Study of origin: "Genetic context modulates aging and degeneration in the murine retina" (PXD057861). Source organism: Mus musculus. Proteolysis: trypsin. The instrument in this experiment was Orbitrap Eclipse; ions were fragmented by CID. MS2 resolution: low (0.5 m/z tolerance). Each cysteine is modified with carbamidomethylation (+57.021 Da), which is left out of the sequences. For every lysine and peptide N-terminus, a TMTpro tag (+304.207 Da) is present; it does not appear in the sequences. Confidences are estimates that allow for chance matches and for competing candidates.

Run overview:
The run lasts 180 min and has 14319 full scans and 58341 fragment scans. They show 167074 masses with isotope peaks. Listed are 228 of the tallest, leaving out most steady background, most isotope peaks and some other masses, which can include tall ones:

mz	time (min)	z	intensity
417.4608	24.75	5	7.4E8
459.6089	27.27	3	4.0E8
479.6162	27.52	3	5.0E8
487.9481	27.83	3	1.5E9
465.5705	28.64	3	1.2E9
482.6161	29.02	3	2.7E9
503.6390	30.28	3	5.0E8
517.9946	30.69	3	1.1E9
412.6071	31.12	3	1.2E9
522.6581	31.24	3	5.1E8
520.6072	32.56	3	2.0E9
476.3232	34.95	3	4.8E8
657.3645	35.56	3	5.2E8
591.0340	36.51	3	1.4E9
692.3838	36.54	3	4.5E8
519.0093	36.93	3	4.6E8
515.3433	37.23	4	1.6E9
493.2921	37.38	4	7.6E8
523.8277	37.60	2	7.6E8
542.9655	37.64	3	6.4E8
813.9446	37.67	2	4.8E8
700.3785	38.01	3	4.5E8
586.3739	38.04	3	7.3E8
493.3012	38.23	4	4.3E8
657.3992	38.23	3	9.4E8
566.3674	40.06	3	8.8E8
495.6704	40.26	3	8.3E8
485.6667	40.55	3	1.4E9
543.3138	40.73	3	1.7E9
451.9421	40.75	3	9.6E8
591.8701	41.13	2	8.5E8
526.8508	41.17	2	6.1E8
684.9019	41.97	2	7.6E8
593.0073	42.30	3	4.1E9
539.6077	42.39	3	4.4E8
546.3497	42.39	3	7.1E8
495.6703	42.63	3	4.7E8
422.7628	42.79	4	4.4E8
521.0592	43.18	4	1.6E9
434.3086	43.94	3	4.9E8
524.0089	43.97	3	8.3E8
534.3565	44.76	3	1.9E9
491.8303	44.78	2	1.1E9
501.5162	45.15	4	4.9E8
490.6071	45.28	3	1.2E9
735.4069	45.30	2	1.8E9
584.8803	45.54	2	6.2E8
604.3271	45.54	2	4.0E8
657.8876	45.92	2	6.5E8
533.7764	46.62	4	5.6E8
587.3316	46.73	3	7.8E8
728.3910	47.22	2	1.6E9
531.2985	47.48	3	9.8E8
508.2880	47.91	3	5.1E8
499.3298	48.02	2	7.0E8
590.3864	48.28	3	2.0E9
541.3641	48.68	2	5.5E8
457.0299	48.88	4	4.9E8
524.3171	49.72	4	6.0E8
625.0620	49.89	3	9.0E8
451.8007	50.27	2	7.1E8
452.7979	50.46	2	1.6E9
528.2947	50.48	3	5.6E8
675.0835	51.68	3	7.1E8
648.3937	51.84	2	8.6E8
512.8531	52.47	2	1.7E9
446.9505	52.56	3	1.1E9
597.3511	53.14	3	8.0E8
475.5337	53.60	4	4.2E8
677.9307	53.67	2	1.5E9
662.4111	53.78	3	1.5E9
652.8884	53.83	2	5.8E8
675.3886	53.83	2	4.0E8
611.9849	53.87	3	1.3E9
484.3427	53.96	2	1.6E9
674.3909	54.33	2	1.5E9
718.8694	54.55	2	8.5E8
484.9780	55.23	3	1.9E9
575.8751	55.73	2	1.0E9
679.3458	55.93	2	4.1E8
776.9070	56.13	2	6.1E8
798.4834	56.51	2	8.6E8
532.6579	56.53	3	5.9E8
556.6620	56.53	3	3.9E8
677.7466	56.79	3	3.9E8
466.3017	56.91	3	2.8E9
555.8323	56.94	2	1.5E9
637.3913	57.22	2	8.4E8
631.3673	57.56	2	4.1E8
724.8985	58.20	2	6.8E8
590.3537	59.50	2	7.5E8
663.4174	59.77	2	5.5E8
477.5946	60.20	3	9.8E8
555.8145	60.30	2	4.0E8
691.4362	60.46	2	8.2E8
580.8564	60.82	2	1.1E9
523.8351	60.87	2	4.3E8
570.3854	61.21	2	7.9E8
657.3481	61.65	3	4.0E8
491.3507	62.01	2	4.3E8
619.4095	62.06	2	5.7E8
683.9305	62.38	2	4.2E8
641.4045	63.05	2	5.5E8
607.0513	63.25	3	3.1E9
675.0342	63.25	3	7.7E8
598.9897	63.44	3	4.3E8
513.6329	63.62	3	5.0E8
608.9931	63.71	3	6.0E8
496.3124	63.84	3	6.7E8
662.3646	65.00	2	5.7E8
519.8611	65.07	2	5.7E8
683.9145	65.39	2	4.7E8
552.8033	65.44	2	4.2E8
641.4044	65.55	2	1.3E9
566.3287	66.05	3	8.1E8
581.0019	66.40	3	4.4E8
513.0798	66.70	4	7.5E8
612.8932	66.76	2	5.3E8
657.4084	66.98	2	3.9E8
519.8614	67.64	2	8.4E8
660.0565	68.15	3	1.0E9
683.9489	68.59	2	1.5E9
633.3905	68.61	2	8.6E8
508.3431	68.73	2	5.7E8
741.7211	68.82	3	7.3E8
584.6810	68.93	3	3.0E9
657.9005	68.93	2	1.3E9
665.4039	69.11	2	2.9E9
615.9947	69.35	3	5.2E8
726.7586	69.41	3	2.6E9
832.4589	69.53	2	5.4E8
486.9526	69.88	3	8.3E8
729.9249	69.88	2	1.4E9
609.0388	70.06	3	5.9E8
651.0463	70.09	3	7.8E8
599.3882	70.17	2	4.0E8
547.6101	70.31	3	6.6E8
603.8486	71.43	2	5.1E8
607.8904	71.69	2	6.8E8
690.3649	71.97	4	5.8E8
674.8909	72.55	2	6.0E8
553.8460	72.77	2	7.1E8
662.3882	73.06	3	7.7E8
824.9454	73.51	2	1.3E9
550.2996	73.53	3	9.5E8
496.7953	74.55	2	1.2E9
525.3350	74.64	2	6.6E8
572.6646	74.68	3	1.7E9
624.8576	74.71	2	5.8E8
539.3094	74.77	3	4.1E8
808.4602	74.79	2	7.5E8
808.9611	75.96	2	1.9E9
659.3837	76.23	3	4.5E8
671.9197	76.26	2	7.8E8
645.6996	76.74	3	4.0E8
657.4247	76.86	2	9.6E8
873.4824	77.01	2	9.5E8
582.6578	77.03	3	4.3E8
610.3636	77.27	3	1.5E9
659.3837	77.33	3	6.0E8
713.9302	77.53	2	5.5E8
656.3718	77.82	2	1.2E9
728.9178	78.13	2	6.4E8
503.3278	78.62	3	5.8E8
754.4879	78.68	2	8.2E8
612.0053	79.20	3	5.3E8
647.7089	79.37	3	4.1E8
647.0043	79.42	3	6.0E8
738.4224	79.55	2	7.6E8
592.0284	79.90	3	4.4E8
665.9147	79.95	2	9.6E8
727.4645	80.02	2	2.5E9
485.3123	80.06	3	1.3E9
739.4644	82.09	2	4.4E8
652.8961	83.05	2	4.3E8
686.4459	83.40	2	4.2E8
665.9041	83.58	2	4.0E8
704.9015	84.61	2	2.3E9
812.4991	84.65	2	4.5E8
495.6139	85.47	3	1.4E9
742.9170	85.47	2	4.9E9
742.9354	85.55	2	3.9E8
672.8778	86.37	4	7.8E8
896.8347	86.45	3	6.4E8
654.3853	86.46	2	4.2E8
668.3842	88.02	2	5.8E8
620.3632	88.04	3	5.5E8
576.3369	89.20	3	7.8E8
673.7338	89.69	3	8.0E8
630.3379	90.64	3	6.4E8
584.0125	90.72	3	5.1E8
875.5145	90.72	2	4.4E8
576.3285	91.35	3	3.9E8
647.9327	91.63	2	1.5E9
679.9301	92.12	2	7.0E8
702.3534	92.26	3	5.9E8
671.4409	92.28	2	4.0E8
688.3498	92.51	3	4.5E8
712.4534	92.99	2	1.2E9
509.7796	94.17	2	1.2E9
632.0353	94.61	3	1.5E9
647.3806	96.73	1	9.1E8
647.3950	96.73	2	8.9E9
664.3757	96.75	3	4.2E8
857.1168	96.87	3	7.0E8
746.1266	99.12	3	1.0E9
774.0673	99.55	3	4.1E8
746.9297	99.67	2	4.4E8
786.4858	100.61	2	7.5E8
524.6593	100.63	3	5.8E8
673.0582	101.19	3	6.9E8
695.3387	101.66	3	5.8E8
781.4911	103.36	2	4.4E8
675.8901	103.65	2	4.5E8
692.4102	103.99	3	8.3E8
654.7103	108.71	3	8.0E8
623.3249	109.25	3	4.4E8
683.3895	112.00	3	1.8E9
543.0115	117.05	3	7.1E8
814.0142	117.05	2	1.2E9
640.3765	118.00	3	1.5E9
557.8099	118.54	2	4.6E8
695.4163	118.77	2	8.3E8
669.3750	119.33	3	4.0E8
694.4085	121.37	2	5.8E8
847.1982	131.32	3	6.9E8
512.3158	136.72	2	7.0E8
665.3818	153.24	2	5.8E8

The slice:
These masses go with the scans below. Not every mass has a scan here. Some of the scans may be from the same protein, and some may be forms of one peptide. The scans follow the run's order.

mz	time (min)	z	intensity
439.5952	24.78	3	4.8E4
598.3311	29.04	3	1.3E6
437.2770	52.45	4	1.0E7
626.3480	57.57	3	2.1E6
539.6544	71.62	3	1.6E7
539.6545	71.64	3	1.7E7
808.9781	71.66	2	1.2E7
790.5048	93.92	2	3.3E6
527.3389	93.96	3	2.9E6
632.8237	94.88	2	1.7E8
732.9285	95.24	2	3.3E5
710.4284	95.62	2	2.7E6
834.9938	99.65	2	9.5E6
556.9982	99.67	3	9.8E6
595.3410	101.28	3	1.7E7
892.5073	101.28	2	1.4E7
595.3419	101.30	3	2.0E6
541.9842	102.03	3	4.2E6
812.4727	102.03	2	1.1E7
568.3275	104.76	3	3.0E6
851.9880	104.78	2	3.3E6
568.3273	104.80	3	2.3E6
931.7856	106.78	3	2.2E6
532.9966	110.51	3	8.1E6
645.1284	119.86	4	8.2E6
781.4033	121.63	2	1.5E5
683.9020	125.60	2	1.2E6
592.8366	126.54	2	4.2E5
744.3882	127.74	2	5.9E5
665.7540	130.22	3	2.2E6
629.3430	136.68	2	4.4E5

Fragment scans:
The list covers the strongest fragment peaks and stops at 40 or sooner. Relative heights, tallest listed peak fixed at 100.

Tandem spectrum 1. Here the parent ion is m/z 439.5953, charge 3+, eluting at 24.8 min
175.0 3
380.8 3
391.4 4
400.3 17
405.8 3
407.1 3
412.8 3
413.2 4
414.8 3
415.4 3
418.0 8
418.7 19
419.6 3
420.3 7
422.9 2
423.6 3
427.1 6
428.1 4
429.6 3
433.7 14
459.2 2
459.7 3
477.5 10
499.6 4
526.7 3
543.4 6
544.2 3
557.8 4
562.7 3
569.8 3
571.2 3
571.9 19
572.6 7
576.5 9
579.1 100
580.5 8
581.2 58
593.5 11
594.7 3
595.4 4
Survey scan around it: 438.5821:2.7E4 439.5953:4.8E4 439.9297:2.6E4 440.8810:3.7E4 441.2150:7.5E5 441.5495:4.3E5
Leading candidate: ATVNARPQR (confidence 0.90)
From: Regulatory-associated protein of mTOR (Rptor, Q8K4Q0)
Peaks accounted for: 400.3 -> y3; 433.7 -> parent-H2O³⁺; 477.5 -> b2; 571.9 -> b8²⁺; 576.5 -> b3

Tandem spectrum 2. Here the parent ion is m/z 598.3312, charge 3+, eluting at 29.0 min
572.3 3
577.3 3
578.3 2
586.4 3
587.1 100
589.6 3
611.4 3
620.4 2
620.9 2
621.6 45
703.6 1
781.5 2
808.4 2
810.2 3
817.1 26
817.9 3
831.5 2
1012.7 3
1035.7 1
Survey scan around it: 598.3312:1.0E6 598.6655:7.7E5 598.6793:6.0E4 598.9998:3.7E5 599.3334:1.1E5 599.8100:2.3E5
Leading candidate: NSDPAKPGNER (confidence 0.65)
From: Hepatoma-derived growth factor-related protein 2 (Hdgfl2, Q3UMU9), if the peptide is right
Peaks accounted for: 572.3 -> y5; 587.1 -> y8²⁺; 611.4 -> b6²⁺; 621.6 -> b3; 810.2 -> b10²⁺

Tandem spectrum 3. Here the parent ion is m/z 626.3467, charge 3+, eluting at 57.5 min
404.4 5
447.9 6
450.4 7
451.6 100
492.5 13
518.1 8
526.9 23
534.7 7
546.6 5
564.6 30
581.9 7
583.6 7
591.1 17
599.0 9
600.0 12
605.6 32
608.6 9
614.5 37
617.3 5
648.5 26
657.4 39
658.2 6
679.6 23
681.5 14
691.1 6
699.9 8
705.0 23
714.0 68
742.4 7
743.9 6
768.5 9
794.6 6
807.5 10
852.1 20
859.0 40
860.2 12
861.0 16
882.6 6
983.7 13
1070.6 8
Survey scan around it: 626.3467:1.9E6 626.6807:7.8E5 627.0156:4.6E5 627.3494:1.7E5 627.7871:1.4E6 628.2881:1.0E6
Leading candidate: QTFSGGTSQDIK (confidence 0.99)
From: Thyroid hormone receptor-associated protein 3 (Thrap3, Q569Z6)
Peaks accounted for: 404.4 -> y4²⁺; 447.9 -> y5²⁺; 451.6 -> y1; 492.5 -> b7²⁺; 518.1 -> y7-H2O²⁺; 526.9 -> y7²⁺ or b8-H2O²⁺; 564.6 -> y2; 591.1 -> b9-H2O²⁺; 599.0 -> y9²⁺; 600.0 -> b9²⁺; 648.5 -> b10-H2O²⁺; 657.4 -> b10²⁺; 679.6 -> y3; 681.5 -> b3; 705.0 -> b11-H2O²⁺; 714.0 -> b11²⁺; 768.5 -> b4; 807.5 -> y4 or b5-H2O; 882.6 -> b6; 983.7 -> b7; 1070.6 -> b8

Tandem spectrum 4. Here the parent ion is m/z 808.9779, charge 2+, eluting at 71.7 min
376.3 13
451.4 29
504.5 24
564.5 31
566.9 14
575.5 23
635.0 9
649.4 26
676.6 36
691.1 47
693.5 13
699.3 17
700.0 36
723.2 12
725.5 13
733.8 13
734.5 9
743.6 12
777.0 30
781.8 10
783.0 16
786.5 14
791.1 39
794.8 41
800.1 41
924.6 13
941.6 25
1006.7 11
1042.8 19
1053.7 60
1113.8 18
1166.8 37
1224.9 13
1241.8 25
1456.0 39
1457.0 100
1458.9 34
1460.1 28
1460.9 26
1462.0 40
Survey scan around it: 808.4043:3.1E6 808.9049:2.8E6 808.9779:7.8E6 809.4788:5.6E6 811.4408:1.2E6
Leading candidate: AQATFTEIK (confidence 0.99)
From: Complexin-4 (Cplx4, Q80WM3)
Peaks accounted for: 376.3 -> b1; 451.4 -> y1; 504.5 -> b2; 564.5 -> y2; 575.5 -> b3; 676.6 -> b4; 693.5 -> y3; 794.8 -> y4; 800.1 -> parent-H2O²⁺; 924.6 -> b6; 941.6 -> y5; 1042.8 -> y6; 1053.7 -> b7; 1113.8 -> y7; 1166.8 -> b8; 1224.9 -> y8-NH3; 1241.8 -> y8

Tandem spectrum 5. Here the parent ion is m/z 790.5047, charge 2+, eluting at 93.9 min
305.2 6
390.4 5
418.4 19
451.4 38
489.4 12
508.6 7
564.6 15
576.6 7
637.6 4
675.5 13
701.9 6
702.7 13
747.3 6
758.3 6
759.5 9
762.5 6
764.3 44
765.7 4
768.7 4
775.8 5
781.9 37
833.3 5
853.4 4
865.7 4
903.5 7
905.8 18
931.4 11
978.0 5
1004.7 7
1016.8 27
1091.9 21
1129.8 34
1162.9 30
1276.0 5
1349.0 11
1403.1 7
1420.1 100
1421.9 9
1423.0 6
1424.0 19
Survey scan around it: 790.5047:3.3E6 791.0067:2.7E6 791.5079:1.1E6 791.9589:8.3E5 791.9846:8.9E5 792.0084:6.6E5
Leading candidate: LASVNNLLK (confidence 0.99)
From: Spectrin alpha chain, non-erythrocytic 1 (Sptan1, P16546)
Peaks accounted for: 390.4 -> a1; 418.4 -> b1; 451.4 -> y1; 489.4 -> b2; 564.6 -> y2; 576.6 -> b3; 675.5 -> b4; 781.9 -> parent-H2O²⁺; 903.5 -> b6; 905.8 -> y5; 1004.7 -> y6; 1016.8 -> b7; 1091.9 -> y7; 1129.8 -> b8; 1162.9 -> y8

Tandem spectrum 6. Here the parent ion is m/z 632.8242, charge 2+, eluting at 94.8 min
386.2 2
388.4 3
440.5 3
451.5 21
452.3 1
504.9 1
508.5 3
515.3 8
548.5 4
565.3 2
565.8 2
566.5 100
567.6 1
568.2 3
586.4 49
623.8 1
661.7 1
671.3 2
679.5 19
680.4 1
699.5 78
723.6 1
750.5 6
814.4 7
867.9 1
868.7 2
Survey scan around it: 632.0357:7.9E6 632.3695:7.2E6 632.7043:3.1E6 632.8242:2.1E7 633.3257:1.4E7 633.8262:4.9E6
Leading candidate: unidentified

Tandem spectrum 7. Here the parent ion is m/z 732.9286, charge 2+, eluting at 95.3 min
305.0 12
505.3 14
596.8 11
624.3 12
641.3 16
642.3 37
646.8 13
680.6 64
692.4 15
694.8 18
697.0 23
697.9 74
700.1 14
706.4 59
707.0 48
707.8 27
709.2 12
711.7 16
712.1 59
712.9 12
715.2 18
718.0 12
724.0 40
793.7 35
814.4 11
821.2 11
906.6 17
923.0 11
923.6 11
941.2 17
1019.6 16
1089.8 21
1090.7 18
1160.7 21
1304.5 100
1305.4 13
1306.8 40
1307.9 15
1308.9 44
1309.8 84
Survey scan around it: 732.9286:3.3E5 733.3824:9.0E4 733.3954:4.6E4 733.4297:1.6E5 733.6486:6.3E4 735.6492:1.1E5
Leading candidate: AGFNVLLAAER (confidence 0.90)
From: E3 ubiquitin-protein ligase Trim36 (Trim36, Q80WG7)
Peaks accounted for: 724.0 -> parent-H2O²⁺; 793.7 -> b5; 906.6 -> b6; 1019.6 -> b7; 1089.8 -> y10

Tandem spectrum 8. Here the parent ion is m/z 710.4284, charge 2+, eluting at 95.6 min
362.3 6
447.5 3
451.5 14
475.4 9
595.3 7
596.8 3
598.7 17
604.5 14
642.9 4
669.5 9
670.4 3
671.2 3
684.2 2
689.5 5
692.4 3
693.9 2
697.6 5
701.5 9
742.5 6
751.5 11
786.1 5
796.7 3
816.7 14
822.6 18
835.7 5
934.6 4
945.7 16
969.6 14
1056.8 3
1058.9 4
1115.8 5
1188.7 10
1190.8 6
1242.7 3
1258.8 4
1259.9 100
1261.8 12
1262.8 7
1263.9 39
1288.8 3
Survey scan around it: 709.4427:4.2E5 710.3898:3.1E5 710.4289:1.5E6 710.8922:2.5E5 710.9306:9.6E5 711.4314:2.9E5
Leading candidate: unassigned

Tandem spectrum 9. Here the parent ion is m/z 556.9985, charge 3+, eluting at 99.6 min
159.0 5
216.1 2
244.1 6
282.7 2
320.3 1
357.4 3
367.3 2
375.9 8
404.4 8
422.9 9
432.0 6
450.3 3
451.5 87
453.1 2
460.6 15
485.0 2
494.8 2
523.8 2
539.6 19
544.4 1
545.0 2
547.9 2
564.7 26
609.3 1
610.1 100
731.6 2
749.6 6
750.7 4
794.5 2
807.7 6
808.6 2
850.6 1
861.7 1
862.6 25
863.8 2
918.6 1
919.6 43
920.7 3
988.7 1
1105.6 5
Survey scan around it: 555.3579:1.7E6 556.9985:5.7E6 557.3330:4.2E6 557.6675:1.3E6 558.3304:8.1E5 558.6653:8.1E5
Leading candidate: VDETIGWIK (confidence 0.99)
From: Spectrin alpha chain, non-erythrocytic 1 (Sptan1, P16546)
Peaks accounted for: 422.9 -> b5-H2O²⁺; 432.0 -> b5²⁺; 451.5 -> y1; 460.6 -> b6²⁺; 564.7 -> y2; 610.1 -> b8²⁺; 731.6 -> b4-H2O; 749.6 -> b4; 807.7 -> y4; 808.6 -> y4 13C; 862.6 -> b5; 863.8 -> b5 13C; 919.6 -> b6; 1105.6 -> b7

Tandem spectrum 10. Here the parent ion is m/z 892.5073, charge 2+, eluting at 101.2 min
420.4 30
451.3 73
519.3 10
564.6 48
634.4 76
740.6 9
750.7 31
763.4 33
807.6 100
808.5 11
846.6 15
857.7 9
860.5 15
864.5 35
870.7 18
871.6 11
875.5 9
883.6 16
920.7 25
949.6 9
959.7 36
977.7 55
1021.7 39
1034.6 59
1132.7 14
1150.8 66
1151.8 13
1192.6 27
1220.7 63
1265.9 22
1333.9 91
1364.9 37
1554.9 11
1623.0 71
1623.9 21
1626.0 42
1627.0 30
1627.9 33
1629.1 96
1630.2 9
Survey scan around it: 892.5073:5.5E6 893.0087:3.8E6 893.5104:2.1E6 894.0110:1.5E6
Compared with scan 9, the neutral mass is about 115.03 Da heavier. Recurring here: that scan's y1, y2 and y4. Moved by the same mass: scan 9's b4 to 864.5 (b5 here), b5 to 977.7 (b6 here), b6 to 1034.6 (b7 here), b7 to 1220.7 (b8 here).
Leading candidate: DVDETIGWIK (confidence 0.99)
From: Spectrin alpha chain, non-erythrocytic 1 (Sptan1, P16546)
Peaks accounted for: 420.4 -> b1; 451.3 -> y1; 519.3 -> b2; 564.6 -> y2; 634.4 -> b3; 750.7 -> y3; 763.4 -> b4; 807.6 -> y4; 808.5 -> y4 13C; 846.6 -> b5-H2O; 864.5 -> b5; 883.6 -> parent-H2O²⁺; 920.7 -> y5; 949.6 -> a6; 959.7 -> b6-H2O; 977.7 -> b6; 1021.7 -> y6; 1034.6 -> b7; 1132.7 -> y7-H2O; 1150.8 -> y7; 1151.8 -> y7 13C; 1192.6 -> a8; 1220.7 -> b8; 1265.9 -> y8; 1333.9 -> b9; 1364.9 -> y9

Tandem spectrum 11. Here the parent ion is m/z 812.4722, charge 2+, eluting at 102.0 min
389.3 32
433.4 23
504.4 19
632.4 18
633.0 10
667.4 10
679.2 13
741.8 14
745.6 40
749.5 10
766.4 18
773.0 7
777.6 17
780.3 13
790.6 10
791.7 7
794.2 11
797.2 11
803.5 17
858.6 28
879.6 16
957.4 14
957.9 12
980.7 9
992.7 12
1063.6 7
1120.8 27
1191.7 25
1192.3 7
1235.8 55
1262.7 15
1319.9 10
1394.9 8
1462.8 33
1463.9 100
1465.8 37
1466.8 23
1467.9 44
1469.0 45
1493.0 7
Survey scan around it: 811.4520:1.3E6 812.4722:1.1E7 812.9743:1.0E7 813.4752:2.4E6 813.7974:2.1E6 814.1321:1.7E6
Leading candidate: GAAGALLVYDITR (confidence 0.99)
From: Ras-related protein Rab-2A (Rab2a, P53994) (or a close relative)
Peaks accounted for: 389.3 -> y3; 433.4 -> b2; 504.4 -> y4 or b3; 632.4 -> b5; 667.4 -> y5; 745.6 -> b6; 749.5 -> y6-NH3; 766.4 -> y6; 803.5 -> parent-H2O²⁺; 858.6 -> b7; 879.6 -> y7; 992.7 -> y8; 1063.6 -> y9; 1120.8 -> b9 or y10; 1191.7 -> y11; 1235.8 -> b10; 1262.7 -> y12

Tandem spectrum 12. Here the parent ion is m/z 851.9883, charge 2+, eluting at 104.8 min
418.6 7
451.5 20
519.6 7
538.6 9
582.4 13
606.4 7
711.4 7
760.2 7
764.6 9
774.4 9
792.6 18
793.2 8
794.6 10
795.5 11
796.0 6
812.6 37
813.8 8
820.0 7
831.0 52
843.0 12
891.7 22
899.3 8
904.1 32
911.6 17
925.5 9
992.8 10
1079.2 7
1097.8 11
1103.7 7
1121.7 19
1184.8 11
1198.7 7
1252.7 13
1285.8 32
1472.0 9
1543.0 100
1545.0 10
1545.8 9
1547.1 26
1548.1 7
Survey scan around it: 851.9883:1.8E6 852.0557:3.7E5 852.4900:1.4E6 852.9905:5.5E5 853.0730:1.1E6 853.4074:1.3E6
Leading candidate: LTSWVTEMK (confidence 0.99)
From: Spectrin alpha chain, non-erythrocytic 1 (Sptan1, P16546)
Peaks accounted for: 418.6 -> b1; 451.5 -> y1; 519.6 -> b2; 582.4 -> y2; 606.4 -> b3; 711.4 -> y3; 764.6 -> a4; 792.6 -> b4; 794.6 -> y4-H2O; 812.6 -> y4; 813.8 -> y4 13C; 843.0 -> parent-H2O²⁺; 891.7 -> b5; 911.6 -> y5; 992.8 -> b6; 1097.8 -> y6; 1103.7 -> b7-H2O; 1121.7 -> b7; 1184.8 -> y7; 1252.7 -> b8; 1285.8 -> y8

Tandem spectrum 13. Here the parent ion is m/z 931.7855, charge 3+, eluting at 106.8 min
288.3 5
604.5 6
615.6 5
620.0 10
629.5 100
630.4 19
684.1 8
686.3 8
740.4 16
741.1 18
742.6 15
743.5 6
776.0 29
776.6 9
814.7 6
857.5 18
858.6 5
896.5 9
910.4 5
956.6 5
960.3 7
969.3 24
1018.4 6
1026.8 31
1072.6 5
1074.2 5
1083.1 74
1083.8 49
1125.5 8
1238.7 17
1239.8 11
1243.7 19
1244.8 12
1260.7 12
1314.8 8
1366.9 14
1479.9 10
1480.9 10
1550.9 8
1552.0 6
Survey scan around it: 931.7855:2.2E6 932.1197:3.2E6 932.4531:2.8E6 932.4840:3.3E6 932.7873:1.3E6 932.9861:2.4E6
Leading candidate: SEMDETQIQLAGDDVDLPEDLR (confidence 0.99)
From: Complexin-4 (Cplx4, Q80WM3)
Peaks accounted for: 288.3 -> y2; 620.0 -> b8²⁺; 629.5 -> y5; 630.4 -> y5 13C; 684.1 -> b9²⁺; 742.6 -> y6; 743.5 -> y6 13C; 776.0 -> b11²⁺; 857.5 -> y7; 858.6 -> y7 13C; 896.5 -> b5; 956.6 -> y8; 960.3 -> b15-H2O²⁺; 969.3 -> b15²⁺; 1026.8 -> b16²⁺; 1074.2 -> b17-H2O²⁺; 1083.1 -> b17²⁺; 1125.5 -> b7; 1238.7 -> b8; 1239.8 -> b8 13C; 1243.7 -> y11; 1244.8 -> y11 13C; 1314.8 -> y12; 1366.9 -> b9; 1479.9 -> b10; 1480.9 -> b10 13C; 1550.9 -> b11; 1552.0 -> b11 13C

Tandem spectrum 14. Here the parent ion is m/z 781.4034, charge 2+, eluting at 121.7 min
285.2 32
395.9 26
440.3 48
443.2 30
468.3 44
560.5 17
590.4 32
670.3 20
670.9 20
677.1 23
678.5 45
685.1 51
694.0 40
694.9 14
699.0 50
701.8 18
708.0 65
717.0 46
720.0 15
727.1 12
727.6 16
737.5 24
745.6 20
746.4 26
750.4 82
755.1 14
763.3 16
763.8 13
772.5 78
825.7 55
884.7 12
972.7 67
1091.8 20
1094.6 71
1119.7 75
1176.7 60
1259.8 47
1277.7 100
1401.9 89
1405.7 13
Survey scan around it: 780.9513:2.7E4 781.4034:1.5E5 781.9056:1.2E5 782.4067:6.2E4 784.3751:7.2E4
Leading candidate: YPIFFFGTHE (confidence 0.99)
From: Hepatoma-derived growth factor-related protein 2 (Hdgfl2, Q3UMU9) (or a close relative)
Peaks accounted for: 285.2 -> y2; 440.3 -> a1; 443.2 -> y4; 468.3 -> b1; 590.4 -> y5; 678.5 -> b3; 708.0 -> b9²⁺; 737.5 -> y6; 772.5 -> parent-H2O²⁺; 825.7 -> b4; 884.7 -> y7; 972.7 -> b5; 1091.8 -> a6; 1094.6 -> y9; 1119.7 -> b6; 1176.7 -> b7; 1259.8 -> b8-H2O; 1277.7 -> b8

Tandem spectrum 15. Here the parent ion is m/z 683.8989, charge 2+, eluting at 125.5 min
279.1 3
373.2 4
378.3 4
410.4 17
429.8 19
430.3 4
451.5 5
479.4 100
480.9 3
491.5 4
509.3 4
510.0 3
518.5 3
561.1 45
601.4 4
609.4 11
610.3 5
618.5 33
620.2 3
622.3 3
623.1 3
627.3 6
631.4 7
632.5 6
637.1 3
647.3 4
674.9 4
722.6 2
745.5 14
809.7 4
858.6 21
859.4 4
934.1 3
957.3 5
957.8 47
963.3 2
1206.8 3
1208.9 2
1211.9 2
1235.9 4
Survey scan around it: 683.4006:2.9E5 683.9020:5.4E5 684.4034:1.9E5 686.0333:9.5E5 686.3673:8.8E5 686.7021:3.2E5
Against scan 11, the neutral mass is about 257.15 Da lighter. The peaks in common include scan 11's b6, b7 and b10. Shifted by that mass: scan 11's y5 to 410.4 (y3 here), y6 to 509.3 (y4 here), y7 to 622.3 (y5 here).
Leading candidate: GAAGALLVYDI (confidence 0.99)
From: Ras-related protein Rab-2A (Rab2a, P53994) (or a close relative)
Peaks accounted for: 410.4 -> y3; 509.3 -> y4; 622.3 -> y5; 745.5 -> b6; 858.6 -> b7; 859.4 -> b7 13C; 957.8 -> b8; 1235.9 -> b10

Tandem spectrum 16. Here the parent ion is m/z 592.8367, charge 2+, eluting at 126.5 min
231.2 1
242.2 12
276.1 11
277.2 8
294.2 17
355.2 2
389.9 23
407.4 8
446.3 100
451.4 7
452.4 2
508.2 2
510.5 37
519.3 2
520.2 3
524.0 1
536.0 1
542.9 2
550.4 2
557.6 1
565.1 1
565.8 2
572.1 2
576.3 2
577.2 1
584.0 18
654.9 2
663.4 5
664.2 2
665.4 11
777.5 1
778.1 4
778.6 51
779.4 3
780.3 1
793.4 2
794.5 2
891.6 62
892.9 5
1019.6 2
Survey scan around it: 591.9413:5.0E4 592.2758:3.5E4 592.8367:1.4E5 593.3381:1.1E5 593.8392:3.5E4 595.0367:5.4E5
Leading candidate: SCLLLQF (confidence 0.99)
From: Ras-related protein Rab-2A (Rab2a, P53994) (or a close relative)
Peaks accounted for: 276.1 -> y2-H2O; 294.2 -> y2; 407.4 -> y3; 520.2 -> y4; 584.0 -> parent-H2O²⁺; 665.4 -> b3; 778.6 -> b4; 793.4 -> y6; 891.6 -> b5; 1019.6 -> b6

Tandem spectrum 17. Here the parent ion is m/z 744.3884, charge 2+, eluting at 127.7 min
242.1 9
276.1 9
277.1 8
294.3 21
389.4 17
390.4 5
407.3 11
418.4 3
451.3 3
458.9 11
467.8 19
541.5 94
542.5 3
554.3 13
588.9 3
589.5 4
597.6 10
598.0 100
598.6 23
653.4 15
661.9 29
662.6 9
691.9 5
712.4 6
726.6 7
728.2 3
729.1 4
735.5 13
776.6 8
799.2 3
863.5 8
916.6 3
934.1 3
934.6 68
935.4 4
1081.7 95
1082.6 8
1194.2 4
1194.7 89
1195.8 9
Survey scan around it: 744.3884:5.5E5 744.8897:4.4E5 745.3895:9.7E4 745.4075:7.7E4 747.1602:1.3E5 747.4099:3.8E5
Leading candidate: LDENSAFLQF (confidence 0.99)
From: Spectrin alpha chain, non-erythrocytic 1 (Sptan1, P16546)
Peaks accounted for: 294.3 -> y2; 407.3 -> y3; 418.4 -> b1; 554.3 -> y4; 662.6 -> b3; 712.4 -> y6; 735.5 -> parent-H2O²⁺; 776.6 -> b4; 863.5 -> b5; 916.6 -> b6-H2O; 934.6 -> b6; 1081.7 -> b7; 1082.6 -> b7 13C; 1194.7 -> b8; 1195.8 -> b8 13C

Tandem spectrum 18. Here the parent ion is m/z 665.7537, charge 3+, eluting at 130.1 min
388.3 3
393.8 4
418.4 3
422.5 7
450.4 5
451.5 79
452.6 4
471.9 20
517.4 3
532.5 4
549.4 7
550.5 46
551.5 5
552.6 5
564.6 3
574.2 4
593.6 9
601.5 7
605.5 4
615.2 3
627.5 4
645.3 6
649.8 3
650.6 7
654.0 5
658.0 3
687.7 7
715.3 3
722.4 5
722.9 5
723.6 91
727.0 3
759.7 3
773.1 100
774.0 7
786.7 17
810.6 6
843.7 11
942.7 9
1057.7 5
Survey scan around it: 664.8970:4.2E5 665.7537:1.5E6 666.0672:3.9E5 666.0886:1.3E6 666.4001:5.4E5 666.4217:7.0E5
Leading candidate: no reliable match

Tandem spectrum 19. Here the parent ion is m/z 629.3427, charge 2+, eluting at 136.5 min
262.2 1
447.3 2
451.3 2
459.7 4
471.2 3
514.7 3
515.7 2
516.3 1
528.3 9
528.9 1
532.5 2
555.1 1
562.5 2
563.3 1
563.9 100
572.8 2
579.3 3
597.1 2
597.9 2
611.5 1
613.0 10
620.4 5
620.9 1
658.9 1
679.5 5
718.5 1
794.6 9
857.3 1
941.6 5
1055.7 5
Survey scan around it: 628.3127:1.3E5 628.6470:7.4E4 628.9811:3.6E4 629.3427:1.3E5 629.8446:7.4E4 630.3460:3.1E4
Leading candidate: NIFDFNAI (confidence 0.50); or NIFDFNAL (confidence 0.50)
From: Phosphoglucomutase-1 (Pgm1, Q9D0F9) (or a close relative)
Peaks accounted for (best match): 532.5 -> b2; 562.5 -> y5-NH3; 563.3 -> y5-NH3 13C; 579.3 -> y5; 620.4 -> parent-H2O²⁺; 679.5 -> b3; 794.6 -> b4; 941.6 -> b5; 1055.7 -> b6

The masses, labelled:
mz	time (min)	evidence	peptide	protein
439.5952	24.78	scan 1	ATVNARPQR	Rptor
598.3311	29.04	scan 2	NSDPAKPGNER (uncertain)	Hdgfl2, if the peptide is right
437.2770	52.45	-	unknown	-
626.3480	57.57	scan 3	QTFSGGTSQDIK	Thrap3
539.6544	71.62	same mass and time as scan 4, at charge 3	AQATFTEIK	Cplx4
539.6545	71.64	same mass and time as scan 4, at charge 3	AQATFTEIK	Cplx4
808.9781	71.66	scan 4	AQATFTEIK	Cplx4
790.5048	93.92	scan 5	LASVNNLLK	Sptan1
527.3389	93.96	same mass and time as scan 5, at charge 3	LASVNNLLK	Sptan1
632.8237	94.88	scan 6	unknown	-
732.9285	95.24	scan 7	AGFNVLLAAER	Trim36
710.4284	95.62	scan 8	unknown	-
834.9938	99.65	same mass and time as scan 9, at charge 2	VDETIGWIK	Sptan1
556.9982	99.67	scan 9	VDETIGWIK	Sptan1
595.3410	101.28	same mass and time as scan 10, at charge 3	DVDETIGWIK	Sptan1
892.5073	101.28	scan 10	DVDETIGWIK	Sptan1
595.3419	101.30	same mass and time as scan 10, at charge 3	DVDETIGWIK	Sptan1
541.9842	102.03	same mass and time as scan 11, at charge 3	GAAGALLVYDITR	Rab2a (or a close relative)
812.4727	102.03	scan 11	GAAGALLVYDITR	Rab2a (or a close relative)
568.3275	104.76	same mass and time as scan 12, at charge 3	LTSWVTEMK	Sptan1
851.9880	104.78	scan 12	LTSWVTEMK	Sptan1
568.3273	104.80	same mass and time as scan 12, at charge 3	LTSWVTEMK	Sptan1
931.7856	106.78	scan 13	SEMDETQIQLAGDDVDLPEDLR	Cplx4
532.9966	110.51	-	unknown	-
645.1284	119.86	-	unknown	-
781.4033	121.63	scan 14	YPIFFFGTHE	Hdgfl2 (or a close relative)
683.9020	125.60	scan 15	GAAGALLVYDI	Rab2a (or a close relative)
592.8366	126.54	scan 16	SCLLLQF	Rab2a (or a close relative)
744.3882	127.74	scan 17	LDENSAFLQF	Sptan1
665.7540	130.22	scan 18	unknown	-
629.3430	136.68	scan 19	NIFDFNAI (I or L uncertain)	Pgm1 (or a close relative)

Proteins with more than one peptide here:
- Scans 4 and 13: 2 peptides of Complexin-4 (Cplx4, Q80WM3). These scans cover residues 86-107 and 142-150 of its 160 residues.
- Scans 5, 9, 10, 12 and 17: 5 peptides of Spectrin alpha chain, non-erythrocytic 1 (Sptan1, P16546). These scans cover residues 263-272, 373-381, 1690-1698 and 1972-1981 of its 2472 residues.
- Scans 11, 15 and 16: 3 peptides of Ras-related protein Rab-2A (Rab2a, P53994). These scans cover residues 20-26 and 78-90 of its 212 residues. Each could also come from a close relative.